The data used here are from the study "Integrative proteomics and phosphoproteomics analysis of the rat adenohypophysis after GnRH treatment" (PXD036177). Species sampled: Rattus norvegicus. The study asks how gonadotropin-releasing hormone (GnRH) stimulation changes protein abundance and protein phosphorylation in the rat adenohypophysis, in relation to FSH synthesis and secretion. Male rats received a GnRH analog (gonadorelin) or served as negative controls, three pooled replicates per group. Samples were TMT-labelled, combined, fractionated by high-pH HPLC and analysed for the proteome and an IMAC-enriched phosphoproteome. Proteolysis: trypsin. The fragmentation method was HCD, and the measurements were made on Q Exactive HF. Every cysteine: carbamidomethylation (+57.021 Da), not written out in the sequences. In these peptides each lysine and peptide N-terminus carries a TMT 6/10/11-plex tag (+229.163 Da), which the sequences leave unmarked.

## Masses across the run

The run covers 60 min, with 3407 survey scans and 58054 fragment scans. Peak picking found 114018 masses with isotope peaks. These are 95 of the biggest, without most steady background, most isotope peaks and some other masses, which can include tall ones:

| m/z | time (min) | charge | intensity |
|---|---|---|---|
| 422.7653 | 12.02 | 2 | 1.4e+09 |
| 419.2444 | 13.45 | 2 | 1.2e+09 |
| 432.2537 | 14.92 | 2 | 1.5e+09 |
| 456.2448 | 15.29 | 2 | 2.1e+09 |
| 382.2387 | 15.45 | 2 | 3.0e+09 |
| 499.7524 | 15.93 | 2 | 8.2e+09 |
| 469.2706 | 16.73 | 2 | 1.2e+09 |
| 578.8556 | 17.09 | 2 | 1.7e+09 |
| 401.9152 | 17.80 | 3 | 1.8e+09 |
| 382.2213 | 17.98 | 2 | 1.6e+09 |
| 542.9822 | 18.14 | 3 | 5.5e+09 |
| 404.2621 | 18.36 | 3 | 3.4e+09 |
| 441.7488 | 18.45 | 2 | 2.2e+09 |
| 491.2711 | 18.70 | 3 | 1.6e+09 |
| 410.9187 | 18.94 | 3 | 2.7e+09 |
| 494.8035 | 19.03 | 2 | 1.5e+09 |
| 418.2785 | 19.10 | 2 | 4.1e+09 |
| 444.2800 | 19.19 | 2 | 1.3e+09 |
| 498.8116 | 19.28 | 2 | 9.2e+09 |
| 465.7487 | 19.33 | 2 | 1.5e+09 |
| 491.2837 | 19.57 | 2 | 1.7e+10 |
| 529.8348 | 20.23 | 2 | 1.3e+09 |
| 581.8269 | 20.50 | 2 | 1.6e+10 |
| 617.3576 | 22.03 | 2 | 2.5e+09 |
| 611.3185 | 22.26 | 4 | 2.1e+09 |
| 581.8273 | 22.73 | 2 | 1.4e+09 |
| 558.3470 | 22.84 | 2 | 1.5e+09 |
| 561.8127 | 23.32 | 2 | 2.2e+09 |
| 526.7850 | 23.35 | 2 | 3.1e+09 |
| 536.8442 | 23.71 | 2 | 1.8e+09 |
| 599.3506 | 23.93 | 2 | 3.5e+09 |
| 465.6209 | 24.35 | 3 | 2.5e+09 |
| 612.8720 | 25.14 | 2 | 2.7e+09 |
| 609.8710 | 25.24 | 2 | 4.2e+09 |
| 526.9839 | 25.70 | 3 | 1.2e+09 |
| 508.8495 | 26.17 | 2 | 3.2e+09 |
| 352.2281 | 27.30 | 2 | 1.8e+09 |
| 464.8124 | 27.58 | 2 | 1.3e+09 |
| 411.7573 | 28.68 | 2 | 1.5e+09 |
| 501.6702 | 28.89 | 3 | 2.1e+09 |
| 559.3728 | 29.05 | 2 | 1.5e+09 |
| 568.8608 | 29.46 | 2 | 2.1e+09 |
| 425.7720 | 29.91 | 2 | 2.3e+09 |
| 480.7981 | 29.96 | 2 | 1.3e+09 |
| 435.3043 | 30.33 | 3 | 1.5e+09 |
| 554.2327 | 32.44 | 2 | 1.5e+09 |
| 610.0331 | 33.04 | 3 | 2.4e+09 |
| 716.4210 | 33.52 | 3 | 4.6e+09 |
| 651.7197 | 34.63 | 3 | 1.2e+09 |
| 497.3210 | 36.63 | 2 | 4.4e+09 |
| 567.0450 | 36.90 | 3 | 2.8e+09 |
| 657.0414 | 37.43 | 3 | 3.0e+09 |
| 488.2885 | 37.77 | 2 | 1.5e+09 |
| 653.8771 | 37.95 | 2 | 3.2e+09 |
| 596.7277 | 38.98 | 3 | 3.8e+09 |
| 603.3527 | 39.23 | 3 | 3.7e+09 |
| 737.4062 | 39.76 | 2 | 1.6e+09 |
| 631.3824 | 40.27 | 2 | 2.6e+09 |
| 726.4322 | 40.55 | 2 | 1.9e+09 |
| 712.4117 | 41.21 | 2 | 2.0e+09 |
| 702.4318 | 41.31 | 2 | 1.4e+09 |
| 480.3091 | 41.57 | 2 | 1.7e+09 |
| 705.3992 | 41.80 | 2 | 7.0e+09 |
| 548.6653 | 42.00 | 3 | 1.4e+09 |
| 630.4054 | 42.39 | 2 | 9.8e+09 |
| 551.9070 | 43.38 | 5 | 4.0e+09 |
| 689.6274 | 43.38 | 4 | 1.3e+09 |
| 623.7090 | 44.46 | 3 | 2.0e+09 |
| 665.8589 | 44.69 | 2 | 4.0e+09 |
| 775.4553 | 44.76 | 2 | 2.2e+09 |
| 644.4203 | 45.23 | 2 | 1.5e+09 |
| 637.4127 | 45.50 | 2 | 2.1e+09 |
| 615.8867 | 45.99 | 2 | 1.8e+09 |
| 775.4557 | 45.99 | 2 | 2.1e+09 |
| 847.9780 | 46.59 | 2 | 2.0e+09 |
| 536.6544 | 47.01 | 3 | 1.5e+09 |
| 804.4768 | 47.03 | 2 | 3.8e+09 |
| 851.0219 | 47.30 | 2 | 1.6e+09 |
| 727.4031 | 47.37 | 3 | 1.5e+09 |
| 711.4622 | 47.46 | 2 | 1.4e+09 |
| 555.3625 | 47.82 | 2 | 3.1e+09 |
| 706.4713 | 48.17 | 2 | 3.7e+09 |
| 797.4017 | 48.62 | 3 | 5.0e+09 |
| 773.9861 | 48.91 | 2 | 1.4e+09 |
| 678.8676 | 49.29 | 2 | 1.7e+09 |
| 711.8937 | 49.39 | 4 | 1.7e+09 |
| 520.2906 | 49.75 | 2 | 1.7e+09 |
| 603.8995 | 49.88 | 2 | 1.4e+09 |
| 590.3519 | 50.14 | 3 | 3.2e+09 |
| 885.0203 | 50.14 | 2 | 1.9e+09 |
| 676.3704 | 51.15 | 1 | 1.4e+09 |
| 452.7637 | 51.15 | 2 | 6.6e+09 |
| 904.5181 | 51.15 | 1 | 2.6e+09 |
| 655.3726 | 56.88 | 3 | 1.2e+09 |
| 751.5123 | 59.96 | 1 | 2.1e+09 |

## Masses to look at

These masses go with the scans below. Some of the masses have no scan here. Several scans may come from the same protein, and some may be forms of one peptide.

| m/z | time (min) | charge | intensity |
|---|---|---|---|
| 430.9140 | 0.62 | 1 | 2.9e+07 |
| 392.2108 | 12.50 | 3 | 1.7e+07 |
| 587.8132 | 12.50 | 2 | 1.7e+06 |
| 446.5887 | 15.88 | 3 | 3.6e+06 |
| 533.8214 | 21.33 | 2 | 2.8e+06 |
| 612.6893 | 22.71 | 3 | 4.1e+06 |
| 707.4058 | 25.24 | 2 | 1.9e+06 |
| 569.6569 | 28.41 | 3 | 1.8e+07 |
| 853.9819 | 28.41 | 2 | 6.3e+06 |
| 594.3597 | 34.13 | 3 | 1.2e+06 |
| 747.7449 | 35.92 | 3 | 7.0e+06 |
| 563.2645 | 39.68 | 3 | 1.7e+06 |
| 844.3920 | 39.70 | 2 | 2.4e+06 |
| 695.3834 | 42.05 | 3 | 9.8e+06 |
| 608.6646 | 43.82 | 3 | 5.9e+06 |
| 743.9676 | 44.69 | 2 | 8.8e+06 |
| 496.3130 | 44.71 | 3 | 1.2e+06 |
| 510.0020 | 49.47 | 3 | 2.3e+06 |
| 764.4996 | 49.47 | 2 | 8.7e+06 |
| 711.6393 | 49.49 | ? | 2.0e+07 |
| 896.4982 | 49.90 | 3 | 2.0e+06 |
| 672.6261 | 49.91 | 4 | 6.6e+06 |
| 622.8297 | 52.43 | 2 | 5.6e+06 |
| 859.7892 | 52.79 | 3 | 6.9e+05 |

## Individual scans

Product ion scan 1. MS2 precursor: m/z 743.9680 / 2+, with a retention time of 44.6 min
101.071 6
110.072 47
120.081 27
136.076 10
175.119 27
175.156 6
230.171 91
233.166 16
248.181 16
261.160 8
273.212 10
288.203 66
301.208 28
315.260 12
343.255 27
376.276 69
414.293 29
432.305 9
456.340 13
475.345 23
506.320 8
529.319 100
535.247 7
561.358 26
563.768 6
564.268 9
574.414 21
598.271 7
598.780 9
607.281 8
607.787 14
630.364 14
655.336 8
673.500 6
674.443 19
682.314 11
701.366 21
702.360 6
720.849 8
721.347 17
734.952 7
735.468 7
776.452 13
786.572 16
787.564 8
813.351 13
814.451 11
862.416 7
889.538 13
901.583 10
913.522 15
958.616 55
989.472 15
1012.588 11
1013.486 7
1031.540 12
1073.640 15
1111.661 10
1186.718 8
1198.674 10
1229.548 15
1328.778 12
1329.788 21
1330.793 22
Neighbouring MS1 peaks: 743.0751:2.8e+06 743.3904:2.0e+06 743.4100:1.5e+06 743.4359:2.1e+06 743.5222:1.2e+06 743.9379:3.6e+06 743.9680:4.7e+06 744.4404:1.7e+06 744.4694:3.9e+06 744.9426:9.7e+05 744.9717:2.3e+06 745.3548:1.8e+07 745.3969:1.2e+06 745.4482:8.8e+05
Likeliest peptide: ALN(deam)GDLVVVK, 99%
Protein: DIS3-like exonuclease 2 (Dis3l2, A0A0G2K6W6)
Fragment ions:
mz,ion
376.276,y1
475.345,y2
574.414,y3
786.572,y5
958.616,y7
1073.640,y8
1186.718,y9
301.208,b1
414.293,b2
529.319,b3
701.366,b5
814.451,b6
913.522,b7
1012.588,b8
1111.661,b9
273.212,a1
230.171,cleaved tag

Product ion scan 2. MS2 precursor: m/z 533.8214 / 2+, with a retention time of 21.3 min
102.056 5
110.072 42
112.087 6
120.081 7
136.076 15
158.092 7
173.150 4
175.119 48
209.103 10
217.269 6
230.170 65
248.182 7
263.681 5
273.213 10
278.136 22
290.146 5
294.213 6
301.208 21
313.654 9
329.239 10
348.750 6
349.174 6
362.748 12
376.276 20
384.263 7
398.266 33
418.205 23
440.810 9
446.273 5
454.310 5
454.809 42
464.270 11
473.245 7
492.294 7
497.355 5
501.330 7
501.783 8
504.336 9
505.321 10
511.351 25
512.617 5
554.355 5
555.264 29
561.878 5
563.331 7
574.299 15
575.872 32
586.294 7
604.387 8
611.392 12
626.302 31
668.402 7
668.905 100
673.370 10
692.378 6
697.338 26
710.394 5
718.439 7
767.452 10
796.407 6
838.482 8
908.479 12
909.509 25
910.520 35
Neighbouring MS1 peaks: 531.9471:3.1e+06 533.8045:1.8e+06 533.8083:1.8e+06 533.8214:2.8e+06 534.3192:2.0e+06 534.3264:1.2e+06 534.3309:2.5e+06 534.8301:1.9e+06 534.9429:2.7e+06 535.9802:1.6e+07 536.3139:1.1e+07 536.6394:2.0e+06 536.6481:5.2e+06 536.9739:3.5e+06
Likeliest peptide: not identified

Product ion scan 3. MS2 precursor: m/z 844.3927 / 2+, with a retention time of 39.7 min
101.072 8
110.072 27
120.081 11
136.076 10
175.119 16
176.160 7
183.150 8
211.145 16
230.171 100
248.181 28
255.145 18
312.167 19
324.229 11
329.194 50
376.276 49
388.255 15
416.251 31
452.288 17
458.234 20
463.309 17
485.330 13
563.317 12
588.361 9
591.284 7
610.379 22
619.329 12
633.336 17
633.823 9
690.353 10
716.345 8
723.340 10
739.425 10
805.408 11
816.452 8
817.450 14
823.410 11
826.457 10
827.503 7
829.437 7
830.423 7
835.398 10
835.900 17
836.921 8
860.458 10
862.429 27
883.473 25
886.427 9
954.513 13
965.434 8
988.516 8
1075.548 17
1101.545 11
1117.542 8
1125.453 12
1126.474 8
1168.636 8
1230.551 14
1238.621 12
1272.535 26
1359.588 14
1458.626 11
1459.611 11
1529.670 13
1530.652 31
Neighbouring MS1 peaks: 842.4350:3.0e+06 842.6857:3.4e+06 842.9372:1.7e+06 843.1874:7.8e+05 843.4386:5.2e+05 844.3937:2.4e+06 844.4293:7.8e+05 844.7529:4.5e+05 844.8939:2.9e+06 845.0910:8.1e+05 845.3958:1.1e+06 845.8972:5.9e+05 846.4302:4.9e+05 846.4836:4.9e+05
Likeliest peptide: WFCYSQEEGPR, 99%
Protein: Zinc finger protein 483 (Zfp483, A6KDV6)
Fragment ions:
mz,ion
175.119,y1
329.194,y3
458.234,y4
965.434,y8
1125.453,y9
1272.535,y10
416.251,b1
563.317,b2
723.340,b3
886.427,b4
1230.551,b7
1359.588,b8
255.145,y2-NH3
312.167,y3-NH3
388.255,a1
835.398,precursor-H2O^2
101.072,Imm-Q
120.081,Imm-F
136.076,Imm-Y
230.171,cleaved tag
835.900,precursor-H2O^2 M+1

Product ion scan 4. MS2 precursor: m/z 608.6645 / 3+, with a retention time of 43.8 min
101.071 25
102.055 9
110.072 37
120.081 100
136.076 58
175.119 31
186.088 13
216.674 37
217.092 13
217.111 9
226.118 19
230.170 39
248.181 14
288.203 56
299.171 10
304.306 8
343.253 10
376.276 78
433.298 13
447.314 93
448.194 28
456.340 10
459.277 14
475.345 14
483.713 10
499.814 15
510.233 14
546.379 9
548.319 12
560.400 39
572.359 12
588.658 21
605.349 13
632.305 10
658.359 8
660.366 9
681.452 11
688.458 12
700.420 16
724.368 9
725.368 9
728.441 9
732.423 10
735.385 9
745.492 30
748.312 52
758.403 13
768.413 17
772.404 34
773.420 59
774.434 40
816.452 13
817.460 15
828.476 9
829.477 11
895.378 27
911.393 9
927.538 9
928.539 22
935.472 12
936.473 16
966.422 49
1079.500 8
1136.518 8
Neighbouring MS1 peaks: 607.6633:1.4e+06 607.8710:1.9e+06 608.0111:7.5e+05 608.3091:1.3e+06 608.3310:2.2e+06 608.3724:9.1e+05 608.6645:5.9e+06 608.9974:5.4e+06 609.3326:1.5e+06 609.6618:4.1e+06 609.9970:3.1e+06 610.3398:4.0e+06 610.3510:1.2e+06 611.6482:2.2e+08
Likeliest peptide: EDCNFALGQLAK, 99%
Protein: DIS3-like exonuclease 2 (Dis3l2, A0A0G2K6W6)
Fragment ions:
mz,ion
376.276,y1
447.314,y2
560.400,y3
688.458,y4
748.312,b4
895.378,b5
966.422,b6
1079.500,b7
1136.518,b8
728.441,y5-NH3
299.171,int LGQ
101.071,Imm-Q
102.055,Imm-E
120.081,Imm-F
230.170,cleaved tag
Further peaks fit a co-eluting peptide: IEGENYLPQPIYR, 3+, precursor 607.66. Ions: y1 175.119, y4 548.319, b4 658.359, b5 772.404, b6 935.472

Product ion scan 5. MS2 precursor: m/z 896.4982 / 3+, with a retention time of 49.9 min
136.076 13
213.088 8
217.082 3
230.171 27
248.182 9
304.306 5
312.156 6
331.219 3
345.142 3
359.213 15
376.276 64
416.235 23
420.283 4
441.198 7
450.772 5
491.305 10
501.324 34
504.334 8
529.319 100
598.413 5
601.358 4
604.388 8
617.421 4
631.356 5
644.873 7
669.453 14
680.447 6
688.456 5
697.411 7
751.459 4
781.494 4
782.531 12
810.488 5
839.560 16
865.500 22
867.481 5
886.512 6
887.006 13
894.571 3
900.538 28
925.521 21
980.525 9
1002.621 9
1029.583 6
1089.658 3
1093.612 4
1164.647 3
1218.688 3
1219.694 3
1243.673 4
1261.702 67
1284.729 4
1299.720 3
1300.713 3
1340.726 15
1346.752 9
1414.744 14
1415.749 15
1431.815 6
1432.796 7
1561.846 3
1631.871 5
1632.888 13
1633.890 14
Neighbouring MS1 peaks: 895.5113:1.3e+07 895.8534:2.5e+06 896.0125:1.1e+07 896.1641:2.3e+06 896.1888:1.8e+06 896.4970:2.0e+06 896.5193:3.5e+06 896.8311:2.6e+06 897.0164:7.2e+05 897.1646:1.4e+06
Likeliest peptide: LLAAALGYSEQPDVEPDALQK isolated at M+1, 99%
Protein: DIS3-like exonuclease 2 (Dis3l2, A0A0G2K6W6)
Fragment ions:
mz,ion
376.276,y1
504.334,y2
617.421,y3
688.456,y4
900.538,y6
450.772,y6^2
1029.583,y7
1243.673,y9
1340.726,y10
598.413,b4
669.453,b5
782.531,b6
839.560,b7
1002.621,b8
1089.658,b9
1218.688,b10
1346.752,b11
312.156,int PDV
345.142,int SEQ
441.198,int PDVE
136.076,Imm-Y
230.171,cleaved tag
1219.694,b10 M+1

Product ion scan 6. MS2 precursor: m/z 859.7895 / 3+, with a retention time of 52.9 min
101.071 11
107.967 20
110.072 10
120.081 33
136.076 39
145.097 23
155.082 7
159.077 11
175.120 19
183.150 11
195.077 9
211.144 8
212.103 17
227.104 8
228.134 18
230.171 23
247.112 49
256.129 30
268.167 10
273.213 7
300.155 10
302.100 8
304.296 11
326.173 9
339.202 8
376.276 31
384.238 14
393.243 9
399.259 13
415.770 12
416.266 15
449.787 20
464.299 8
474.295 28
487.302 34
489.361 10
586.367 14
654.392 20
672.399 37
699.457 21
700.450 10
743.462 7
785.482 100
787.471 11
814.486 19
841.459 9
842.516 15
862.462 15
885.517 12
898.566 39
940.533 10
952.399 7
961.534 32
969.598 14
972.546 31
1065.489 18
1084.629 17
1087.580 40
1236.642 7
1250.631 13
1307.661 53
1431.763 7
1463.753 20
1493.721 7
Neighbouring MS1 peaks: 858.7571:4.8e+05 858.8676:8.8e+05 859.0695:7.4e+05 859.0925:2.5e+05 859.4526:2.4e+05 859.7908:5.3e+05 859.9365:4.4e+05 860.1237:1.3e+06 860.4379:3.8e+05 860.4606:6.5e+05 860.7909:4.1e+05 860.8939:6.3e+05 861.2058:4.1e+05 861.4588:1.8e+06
Likeliest peptide: MLPTIIADN(deam)AGYDSADLVAQLR, 85% or MLPTIIADNAGYDSADLVAQLR isolated at M+1, 5%
Protein: T-complex protein 1 subunit beta (Cct2, Q5XIM9)
Fragment ions for the first candidate:
mz,ion
175.120,y1
416.266,y3
487.302,y4
586.367,y5
699.457,y6
814.486,y7
885.517,y8
972.546,y9
1087.580,y10
1250.631,y11
1307.661,y12
1493.721,y14
474.295,b2
672.399,b4
785.482,b5
898.566,b6
969.598,b7
1084.629,b8
654.392,b4-H2O
159.077,int SA
183.150,int LP-CO
211.144,int LP
300.155,int IAD
302.100,int ADN(deam)
399.259,int TIIA
101.071,Imm-Q
136.076,Imm-Y
230.171,cleaved tag

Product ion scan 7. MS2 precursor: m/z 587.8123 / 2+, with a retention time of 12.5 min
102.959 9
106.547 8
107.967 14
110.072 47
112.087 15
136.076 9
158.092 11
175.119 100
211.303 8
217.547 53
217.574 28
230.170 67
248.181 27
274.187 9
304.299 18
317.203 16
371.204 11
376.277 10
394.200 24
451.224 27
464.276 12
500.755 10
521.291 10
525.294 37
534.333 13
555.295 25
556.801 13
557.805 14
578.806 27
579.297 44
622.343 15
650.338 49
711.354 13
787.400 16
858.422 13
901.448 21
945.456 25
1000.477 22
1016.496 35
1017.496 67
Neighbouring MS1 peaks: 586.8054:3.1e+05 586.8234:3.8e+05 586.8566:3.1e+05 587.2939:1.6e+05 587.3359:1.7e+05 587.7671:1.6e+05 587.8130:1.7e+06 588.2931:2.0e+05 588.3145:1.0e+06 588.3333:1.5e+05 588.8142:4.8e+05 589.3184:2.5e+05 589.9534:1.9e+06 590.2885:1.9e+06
Likeliest peptide: SFGEHNVR, 99%
Protein: Evolutionarily conserved signaling intermediate in Toll pathway, mitochondrial (Ecsit, Q5XIC2)
Fragment ions:
mz,ion
175.119,y1
274.187,y2
525.294,y4
711.354,y6
858.422,y7
317.203,b1
464.276,b2
521.291,b3
650.338,b4
787.400,b5
394.200,b5^2
901.448,b6
451.224,b6^2
500.755,b7^2
158.092,y1-NH3
371.204,y3-NH3
622.343,a4
578.806,precursor-H2O^2
579.297,precursor-NH3^2
110.072,Imm-H
112.087,Imm-R-NH3
230.170,cleaved tag

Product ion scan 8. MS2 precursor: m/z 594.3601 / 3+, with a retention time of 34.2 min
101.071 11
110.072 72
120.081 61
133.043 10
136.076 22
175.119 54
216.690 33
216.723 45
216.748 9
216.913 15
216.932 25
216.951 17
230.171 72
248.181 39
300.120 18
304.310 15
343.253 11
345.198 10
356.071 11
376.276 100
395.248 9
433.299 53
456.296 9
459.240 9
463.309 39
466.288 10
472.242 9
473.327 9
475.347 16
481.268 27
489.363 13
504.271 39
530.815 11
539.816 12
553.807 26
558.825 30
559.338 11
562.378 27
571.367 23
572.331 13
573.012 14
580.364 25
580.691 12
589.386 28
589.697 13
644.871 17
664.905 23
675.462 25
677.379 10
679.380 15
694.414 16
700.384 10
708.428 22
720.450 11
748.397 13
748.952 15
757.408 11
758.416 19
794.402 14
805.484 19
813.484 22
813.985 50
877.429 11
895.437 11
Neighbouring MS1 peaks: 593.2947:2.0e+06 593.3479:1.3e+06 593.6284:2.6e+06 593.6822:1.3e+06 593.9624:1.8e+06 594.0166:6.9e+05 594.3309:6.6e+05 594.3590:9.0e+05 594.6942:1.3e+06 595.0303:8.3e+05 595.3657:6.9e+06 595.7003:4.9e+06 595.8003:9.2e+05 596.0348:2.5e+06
Likeliest peptide: IVEHPSDVIVSK, 99%
Protein: Roundabout guidance receptor 2 (Robo2, A0ABK0LCL0)
Fragment ions:
mz,ion
376.276,y1
463.309,y2
562.378,y3
675.462,y4
343.253,b1
571.367,b3
708.428,b4
805.484,b5
504.271,b7^2
553.807,b8^2
300.120,int PSD
110.072,Imm-H
230.171,cleaved tag

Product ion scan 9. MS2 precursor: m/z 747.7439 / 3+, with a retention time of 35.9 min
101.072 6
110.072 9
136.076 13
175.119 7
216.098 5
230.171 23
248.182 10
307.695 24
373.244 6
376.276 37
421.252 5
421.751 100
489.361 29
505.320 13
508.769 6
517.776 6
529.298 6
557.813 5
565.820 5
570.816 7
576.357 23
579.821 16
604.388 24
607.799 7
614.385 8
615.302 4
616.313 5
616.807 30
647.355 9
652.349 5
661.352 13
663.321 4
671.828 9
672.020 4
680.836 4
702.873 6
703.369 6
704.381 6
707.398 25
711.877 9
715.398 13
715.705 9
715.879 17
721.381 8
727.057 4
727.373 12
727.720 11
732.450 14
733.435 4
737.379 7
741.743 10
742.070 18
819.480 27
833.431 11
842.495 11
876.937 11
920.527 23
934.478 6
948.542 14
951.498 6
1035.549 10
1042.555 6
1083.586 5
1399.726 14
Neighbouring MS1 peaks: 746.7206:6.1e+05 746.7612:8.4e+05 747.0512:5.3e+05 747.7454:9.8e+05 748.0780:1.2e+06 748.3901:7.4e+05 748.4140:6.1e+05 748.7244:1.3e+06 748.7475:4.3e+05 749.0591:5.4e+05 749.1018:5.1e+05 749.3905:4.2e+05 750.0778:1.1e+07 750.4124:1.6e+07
Likeliest peptide: RLDIN(deam)TNTYTSQDLK, 98%
Protein: Nucleotide exchange factor SIL1 (Sil1, Q6P6S4)
Fragment ions:
mz,ion
376.276,y1
489.361,y2
604.388,y3
732.450,y4
819.480,y5
920.527,y6
1083.586,y7
1399.726,y10
614.385,b3
307.695,b3^2
842.495,b5
421.751,b5^2
529.298,b7^2
579.821,b8^2
661.352,b9^2
711.877,b10^2
876.937,b13^2
570.816,b8-H2O^2
652.349,b9-H2O^2
702.873,b10-H2O^2
703.369,b10-NH3^2
741.743,precursor-H2O^3
742.070,precursor-NH3^3
216.098,int TN
101.072,Imm-Q
136.076,Imm-Y
230.171,cleaved tag

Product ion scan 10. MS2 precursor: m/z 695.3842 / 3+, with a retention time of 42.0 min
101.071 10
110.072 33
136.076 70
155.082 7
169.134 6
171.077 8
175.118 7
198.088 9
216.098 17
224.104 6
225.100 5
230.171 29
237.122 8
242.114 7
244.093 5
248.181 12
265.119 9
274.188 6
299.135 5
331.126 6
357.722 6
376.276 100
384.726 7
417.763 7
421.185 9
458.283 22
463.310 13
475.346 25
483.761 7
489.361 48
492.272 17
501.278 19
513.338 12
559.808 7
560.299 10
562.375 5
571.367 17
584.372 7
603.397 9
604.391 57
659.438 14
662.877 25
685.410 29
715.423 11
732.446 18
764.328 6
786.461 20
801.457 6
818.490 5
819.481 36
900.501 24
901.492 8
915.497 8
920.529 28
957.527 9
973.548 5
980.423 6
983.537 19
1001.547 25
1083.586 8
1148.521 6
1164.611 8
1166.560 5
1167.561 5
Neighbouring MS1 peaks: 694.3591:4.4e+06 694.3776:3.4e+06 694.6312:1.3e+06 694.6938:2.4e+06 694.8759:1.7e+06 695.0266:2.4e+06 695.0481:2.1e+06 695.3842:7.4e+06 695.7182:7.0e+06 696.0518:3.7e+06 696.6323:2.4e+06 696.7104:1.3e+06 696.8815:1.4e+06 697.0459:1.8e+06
Against scan 9, the neutral mass is about 157.08 Da lighter. Shared peaks include that scan's y1, y2, y3, y4, y5, y6 and y7. Shifted by that mass: that scan's b5 to 685.410 (b4 here).
Likeliest peptide: LDINTNTYTSQDLK, 99%
Protein: Nucleotide exchange factor SIL1 (Sil1, Q6P6S4)
Fragment ions:
mz,ion
376.276,y1
489.361,y2
604.391,y3
732.446,y4
819.481,y5
920.529,y6
1083.586,y7
458.283,b2
571.367,b3
685.410,b4
786.461,b5
900.501,b6
1001.547,b7
1164.611,b8
715.423,y4-NH3
357.722,y4-H2O^2
983.537,b7-H2O
973.548,a7
198.088,int NT-H2O
216.098,int NT
237.122,int TY-CO
244.093,int QD
265.119,int TY
331.126,int SQD
101.071,Imm-Q
136.076,Imm-Y
230.171,cleaved tag

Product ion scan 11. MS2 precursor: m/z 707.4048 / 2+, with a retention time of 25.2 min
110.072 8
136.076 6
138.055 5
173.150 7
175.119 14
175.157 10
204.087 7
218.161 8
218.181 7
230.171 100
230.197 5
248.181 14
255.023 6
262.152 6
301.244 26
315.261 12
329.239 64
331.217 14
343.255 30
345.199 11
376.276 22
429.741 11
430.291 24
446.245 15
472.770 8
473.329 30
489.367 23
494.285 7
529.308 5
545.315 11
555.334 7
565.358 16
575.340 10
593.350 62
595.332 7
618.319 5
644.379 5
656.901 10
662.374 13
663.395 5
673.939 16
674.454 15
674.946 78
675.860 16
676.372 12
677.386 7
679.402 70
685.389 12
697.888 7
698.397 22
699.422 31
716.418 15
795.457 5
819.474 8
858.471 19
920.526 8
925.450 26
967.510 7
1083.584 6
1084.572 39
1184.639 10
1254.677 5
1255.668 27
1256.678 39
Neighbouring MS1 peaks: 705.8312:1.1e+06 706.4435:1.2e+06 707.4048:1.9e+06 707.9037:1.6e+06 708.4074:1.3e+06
Likeliest peptide: TYTSQDLK, 50%
Protein: Nucleotide exchange factor SIL1 (Sil1, Q6P6S4), if the peptide is right
Fragment ions:
mz,ion
376.276,y1
489.367,y2
819.474,y5
920.526,y6
1083.584,y7
331.217,b1
494.285,b2
595.332,b3
925.450,b6
698.397,precursor-H2O^2
136.076,Imm-Y
230.171,cleaved tag

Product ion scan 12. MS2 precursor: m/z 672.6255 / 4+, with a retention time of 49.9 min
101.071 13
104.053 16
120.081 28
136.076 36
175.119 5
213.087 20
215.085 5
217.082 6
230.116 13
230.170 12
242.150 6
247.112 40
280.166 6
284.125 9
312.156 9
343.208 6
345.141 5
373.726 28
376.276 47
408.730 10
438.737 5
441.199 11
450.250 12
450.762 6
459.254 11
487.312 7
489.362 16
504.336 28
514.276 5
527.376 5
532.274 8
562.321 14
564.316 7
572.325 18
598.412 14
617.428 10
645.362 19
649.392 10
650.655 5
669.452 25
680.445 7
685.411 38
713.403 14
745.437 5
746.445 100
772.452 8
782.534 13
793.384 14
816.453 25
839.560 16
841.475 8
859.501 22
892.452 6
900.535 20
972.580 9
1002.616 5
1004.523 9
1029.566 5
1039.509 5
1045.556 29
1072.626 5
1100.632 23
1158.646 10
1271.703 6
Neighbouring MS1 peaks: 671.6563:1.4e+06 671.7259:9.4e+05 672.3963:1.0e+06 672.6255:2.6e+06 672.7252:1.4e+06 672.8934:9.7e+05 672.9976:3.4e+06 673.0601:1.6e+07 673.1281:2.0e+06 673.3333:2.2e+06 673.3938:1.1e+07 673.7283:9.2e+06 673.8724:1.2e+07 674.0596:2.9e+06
Likeliest peptide: LLAAALGYSEQPDVEPDALQK isolated at M+1, 99%
Protein: DIS3-like exonuclease 2 (Dis3l2, A0A0G2K6W6)
Fragment ions:
mz,ion
376.276,y1
504.336,y2
617.428,y3
900.535,y6
1029.566,y7
527.376,b3
598.412,b4
669.452,b5
782.534,b6
839.560,b7
1002.616,b8
487.312,y2-NH3
242.150,int ALG
284.125,int PDA
312.156,int PDV
345.141,int SEQ
441.199,int PDVE
101.071,Imm-Q
136.076,Imm-Y
230.170,cleaved tag

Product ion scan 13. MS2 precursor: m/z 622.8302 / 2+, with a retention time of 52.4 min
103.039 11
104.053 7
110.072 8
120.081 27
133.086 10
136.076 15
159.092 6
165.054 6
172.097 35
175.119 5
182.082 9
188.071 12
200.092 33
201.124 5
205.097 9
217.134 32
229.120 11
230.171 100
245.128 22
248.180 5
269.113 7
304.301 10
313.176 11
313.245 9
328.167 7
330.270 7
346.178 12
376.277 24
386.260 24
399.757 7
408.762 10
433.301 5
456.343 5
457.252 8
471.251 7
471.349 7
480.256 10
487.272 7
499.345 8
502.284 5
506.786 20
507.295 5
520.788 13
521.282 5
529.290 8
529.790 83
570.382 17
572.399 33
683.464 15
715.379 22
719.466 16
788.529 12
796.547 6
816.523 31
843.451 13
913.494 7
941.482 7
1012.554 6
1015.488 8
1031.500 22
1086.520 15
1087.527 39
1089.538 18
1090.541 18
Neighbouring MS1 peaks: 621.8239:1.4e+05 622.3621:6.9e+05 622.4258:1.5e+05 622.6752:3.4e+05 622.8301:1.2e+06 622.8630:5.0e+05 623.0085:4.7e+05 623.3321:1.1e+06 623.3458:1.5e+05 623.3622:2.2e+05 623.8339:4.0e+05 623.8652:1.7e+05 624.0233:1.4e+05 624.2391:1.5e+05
Likeliest peptide: unidentified

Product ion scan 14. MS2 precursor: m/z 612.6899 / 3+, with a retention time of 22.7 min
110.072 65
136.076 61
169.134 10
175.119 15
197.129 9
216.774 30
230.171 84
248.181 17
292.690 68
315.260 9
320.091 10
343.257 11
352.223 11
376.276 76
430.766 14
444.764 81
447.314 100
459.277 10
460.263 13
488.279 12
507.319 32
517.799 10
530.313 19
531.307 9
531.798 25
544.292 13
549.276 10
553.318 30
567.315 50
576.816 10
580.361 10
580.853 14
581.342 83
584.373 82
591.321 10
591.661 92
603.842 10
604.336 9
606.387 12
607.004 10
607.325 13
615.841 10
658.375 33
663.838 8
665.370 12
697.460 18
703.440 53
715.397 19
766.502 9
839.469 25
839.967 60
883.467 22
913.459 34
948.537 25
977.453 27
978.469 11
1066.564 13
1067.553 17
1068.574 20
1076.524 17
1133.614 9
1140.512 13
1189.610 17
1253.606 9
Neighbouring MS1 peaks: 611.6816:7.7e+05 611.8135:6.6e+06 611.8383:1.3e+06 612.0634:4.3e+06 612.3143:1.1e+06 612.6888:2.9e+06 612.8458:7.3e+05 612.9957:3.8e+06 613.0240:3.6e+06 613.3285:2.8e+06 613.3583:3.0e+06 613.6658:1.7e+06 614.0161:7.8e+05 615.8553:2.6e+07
Likeliest peptide: GKEDSSAPVMK, 99%
Protein: DIS3-like exonuclease 2 (Dis3l2, A0A0G2K6W6)
Fragment ions:
mz,ion
376.276,y1
507.319,y2
606.387,y3
703.440,y4
352.223,y4^2
948.537,y7
444.764,b4^2
488.279,b5^2
531.798,b6^2
1133.614,b7
567.315,b7^2
615.841,b8^2
665.370,b9^2
607.325,b8-NH3^2
607.004,precursor-NH3^3
230.171,cleaved tag

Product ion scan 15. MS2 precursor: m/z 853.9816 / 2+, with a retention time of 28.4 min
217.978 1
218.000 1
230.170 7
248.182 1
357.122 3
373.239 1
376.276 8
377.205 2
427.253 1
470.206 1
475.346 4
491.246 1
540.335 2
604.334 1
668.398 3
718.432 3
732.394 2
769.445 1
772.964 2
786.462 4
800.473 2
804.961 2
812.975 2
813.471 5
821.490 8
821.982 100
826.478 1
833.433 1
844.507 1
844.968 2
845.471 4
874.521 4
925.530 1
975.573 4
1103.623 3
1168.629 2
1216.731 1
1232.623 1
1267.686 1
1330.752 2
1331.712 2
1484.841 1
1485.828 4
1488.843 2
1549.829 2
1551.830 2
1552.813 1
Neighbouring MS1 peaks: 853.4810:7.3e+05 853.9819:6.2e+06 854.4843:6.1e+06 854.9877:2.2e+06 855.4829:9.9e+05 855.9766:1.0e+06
Likeliest peptide: M(ox)NLQTGVNEVK, 99%
Protein: Nucleotide exchange factor SIL1 (Sil1, Q6P6S4)
Fragment ions:
mz,ion
376.276,y1
475.346,y2
718.432,y4
874.521,y6
975.573,y7
1103.623,y8
1216.731,y9
1330.752,y10
377.205,b1
491.246,b2
604.334,b3
732.394,b4
833.433,b5
1232.623,b9
800.473,y5-NH3
427.253,b2-CH4SO
540.335,b3-CH4SO
668.398,b4-CH4SO
769.445,b5-CH4SO
925.530,b7-CH4SO
1267.686,b10-CH4SO
821.982,precursor-CH4SO^2
844.968,precursor-H2O^2
845.471,precursor-NH3^2
230.170,cleaved tag

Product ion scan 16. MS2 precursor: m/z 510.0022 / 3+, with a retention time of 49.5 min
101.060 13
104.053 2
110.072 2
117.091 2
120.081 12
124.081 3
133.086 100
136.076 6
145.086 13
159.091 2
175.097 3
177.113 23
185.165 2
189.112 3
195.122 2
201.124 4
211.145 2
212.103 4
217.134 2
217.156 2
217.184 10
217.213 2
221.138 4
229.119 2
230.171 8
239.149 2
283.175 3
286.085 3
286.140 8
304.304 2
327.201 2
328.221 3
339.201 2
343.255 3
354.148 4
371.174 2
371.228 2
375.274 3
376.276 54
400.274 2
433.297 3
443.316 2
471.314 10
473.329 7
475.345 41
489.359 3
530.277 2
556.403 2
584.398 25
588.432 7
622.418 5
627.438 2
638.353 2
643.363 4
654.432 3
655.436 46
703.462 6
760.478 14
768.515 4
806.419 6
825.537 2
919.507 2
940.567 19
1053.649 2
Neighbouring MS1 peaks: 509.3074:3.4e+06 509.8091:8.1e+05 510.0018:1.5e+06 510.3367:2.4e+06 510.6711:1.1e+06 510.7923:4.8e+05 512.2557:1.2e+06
Likeliest peptide: IGAIAIGDLVK, 99%
Protein: T-complex protein 1 subunit beta (Cct2, Q5XIM9)
Fragment ions:
mz,ion
376.276,y1
475.345,y2
588.432,y3
703.462,y4
760.478,y5
343.255,b1
400.274,b2
471.314,b3
584.398,b4
655.436,b5
768.515,b6
825.537,b7
940.567,b8
1053.649,b9
443.316,a3
556.403,a4
627.438,a5
201.124,int DL-CO
229.119,int DL
286.140,int IGD
230.171,cleaved tag

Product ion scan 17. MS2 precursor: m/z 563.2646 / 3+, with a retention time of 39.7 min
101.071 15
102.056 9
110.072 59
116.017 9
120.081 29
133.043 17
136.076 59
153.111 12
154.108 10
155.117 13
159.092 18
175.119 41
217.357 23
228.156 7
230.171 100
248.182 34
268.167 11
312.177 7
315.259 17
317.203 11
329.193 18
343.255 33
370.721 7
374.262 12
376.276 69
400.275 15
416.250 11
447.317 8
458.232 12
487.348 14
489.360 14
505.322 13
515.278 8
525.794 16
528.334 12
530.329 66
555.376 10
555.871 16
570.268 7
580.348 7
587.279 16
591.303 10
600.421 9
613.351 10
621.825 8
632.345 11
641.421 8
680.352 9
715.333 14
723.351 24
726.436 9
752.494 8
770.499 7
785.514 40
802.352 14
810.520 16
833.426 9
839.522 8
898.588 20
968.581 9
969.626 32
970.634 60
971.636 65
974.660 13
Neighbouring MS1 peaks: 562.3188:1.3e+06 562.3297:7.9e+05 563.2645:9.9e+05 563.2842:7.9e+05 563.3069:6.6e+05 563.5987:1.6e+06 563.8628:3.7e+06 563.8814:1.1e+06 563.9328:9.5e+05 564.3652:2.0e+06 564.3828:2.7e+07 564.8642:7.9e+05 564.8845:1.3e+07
Same neutral mass as scan 3, at another charge and at about the same time. Recurring here: that scan's b1, b3, y1, y3 and y4.
Likeliest peptide: WFCYSQEEGPR, 99%
Protein: Zinc finger protein 483 (Zfp483, A6KDV6)
Fragment ions:
mz,ion
175.119,y1
329.193,y3
458.232,y4
587.279,y5
715.333,y6
416.250,b1
723.351,b3
101.071,Imm-Q
102.056,Imm-E
120.081,Imm-F
133.043,Imm-C(cam)
136.076,Imm-Y
159.092,Imm-W
230.171,cleaved tag

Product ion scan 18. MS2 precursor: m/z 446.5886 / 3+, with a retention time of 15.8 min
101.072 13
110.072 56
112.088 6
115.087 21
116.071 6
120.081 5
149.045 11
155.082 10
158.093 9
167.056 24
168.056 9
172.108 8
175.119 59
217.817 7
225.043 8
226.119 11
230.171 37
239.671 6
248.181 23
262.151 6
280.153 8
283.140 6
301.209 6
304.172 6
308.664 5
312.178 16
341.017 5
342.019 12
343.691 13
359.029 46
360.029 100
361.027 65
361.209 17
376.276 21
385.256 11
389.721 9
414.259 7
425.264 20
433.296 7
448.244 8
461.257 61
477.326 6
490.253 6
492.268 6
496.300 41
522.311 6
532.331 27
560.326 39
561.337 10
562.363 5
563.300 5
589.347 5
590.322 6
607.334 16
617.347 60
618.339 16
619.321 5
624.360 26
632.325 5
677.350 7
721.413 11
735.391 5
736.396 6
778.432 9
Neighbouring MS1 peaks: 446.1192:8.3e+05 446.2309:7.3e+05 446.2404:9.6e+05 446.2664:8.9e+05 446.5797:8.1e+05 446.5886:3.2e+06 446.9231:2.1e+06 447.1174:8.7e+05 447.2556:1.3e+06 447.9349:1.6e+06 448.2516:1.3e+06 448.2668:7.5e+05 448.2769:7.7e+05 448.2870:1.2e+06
Likeliest peptide: SSGVGPQALHR, 99%
Protein: Histone H3-like centromeric protein A (Cenpa, A6HAC7)
Fragment ions:
mz,ion
175.119,y1
312.178,y2
425.264,y3
496.300,y4
624.360,y5
721.413,y6
361.209,y6^2
778.432,y7
389.721,y7^2
461.257,b3
560.326,b4
617.347,b5
158.093,y1-NH3
607.334,y5-NH3
304.172,y5-NH3^2
532.331,a4
155.082,int GP
226.119,int PQ
283.140,int GPQ
101.072,Imm-Q
110.072,Imm-H
112.088,Imm-R-NH3
230.171,cleaved tag

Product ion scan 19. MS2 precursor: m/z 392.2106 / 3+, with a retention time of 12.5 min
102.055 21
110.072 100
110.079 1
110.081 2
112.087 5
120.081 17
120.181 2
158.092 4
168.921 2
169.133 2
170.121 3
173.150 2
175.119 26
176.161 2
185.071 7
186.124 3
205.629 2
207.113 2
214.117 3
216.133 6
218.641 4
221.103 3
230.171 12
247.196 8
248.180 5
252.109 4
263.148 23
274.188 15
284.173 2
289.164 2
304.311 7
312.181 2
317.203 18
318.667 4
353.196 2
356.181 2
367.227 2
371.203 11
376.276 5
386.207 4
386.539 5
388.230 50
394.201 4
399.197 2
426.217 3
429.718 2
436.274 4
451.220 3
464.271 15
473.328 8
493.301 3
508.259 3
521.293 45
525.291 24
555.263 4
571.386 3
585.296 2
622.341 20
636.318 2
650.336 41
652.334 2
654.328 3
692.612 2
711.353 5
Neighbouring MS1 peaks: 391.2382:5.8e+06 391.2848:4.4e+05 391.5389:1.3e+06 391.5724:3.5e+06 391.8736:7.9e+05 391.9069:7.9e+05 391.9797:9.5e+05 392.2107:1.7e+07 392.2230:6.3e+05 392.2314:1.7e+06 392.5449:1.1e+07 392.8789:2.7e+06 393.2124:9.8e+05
The same neutral mass as scan 7, in a different charge state and at about the same time. Shared peaks include that scan's b3, b4, b5^2, b6^2, y1, y2, y4 and y6.
Likeliest peptide: SFGEHNVR, 99%
Protein: Evolutionarily conserved signaling intermediate in Toll pathway, mitochondrial (Ecsit, Q5XIC2)
Fragment ions:
mz,ion
175.119,y1
274.188,y2
388.230,y3
525.291,y4
263.148,y4^2
654.328,y5
711.353,y6
356.181,y6^2
429.718,y7^2
317.203,b1
464.271,b2
521.293,b3
650.336,b4
394.201,b5^2
451.220,b6^2
158.092,y1-NH3
371.203,y3-NH3
508.259,y4-NH3
636.318,y5-H2O
318.667,y5-H2O^2
436.274,a2
493.301,a3
622.341,a4
386.207,precursor-H2O^3
386.539,precursor-NH3^3
186.124,int NV-CO
214.117,int NV
252.109,int HN
102.055,Imm-E
110.072,Imm-H
112.087,Imm-R-NH3
120.081,Imm-F
230.171,cleaved tag

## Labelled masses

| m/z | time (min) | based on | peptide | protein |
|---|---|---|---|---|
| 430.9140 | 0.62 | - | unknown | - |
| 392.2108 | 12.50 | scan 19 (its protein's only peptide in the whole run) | SFGEHNVR | Ecsit (rests on one peptide) |
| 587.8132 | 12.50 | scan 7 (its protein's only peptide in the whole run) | SFGEHNVR | Ecsit (rests on one peptide) |
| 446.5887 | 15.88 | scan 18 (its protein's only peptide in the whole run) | SSGVGPQALHR | Cenpa (rests on one peptide) |
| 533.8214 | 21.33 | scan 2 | unknown | - |
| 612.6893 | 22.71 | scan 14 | GKEDSSAPVMK | Dis3l2 |
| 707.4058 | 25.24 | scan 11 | TYTSQDLK (only a guess) | Sil1, if the peptide is right |
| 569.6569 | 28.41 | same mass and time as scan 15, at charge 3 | M(ox)NLQTGVNEVK | Sil1 |
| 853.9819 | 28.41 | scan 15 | M(ox)NLQTGVNEVK | Sil1 |
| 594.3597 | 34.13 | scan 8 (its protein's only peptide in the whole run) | IVEHPSDVIVSK | Robo2 (rests on one peptide) |
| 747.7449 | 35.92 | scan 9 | RLDIN(deam)TNTYTSQDLK | Sil1 |
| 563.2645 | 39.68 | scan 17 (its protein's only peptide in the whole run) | WFCYSQEEGPR | Zfp483 (rests on one peptide) |
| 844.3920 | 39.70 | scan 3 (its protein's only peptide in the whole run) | WFCYSQEEGPR | Zfp483 (rests on one peptide) |
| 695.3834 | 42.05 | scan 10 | LDINTNTYTSQDLK | Sil1 |
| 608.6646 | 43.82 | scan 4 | EDCNFALGQLAK | Dis3l2 |
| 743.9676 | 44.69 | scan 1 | ALN(deam)GDLVVVK | Dis3l2 |
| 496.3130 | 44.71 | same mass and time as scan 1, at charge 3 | ALN(deam)GDLVVVK | Dis3l2 |
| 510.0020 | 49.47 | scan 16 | IGAIAIGDLVK | Cct2 |
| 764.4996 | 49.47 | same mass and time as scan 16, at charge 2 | IGAIAIGDLVK | Cct2 |
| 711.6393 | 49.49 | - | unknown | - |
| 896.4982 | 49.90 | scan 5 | LLAAALGYSEQPDVEPDALQK isolated at M+1 | Dis3l2 |
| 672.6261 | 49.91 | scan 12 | LLAAALGYSEQPDVEPDALQK isolated at M+1 | Dis3l2 |
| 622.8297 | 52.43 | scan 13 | unknown | - |
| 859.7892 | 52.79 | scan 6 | MLPTIIADN(deam)AGYDSADLVAQLR | Cct2 |

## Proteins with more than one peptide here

- Scans 1, 4, 5, 12 and 14: 4 peptides of DIS3-like exonuclease 2 (Dis3l2, A0A0G2K6W6). These scans cover residues 105-114, 213-223, 322-333 and 726-746 of its 890 residues.
- Scans 6 and 16: 2 peptides of T-complex protein 1 subunit beta (Cct2, Q5XIM9). These scans cover residues 30-40 and 445-466 of its 535 residues.
- Scans 9, 10 and 15: 3 peptides of Nucleotide exchange factor SIL1 (Sil1, Q6P6S4). These scans cover residues 93-103 and 122-136 of its 465 residues. Scan 11 may belong here too.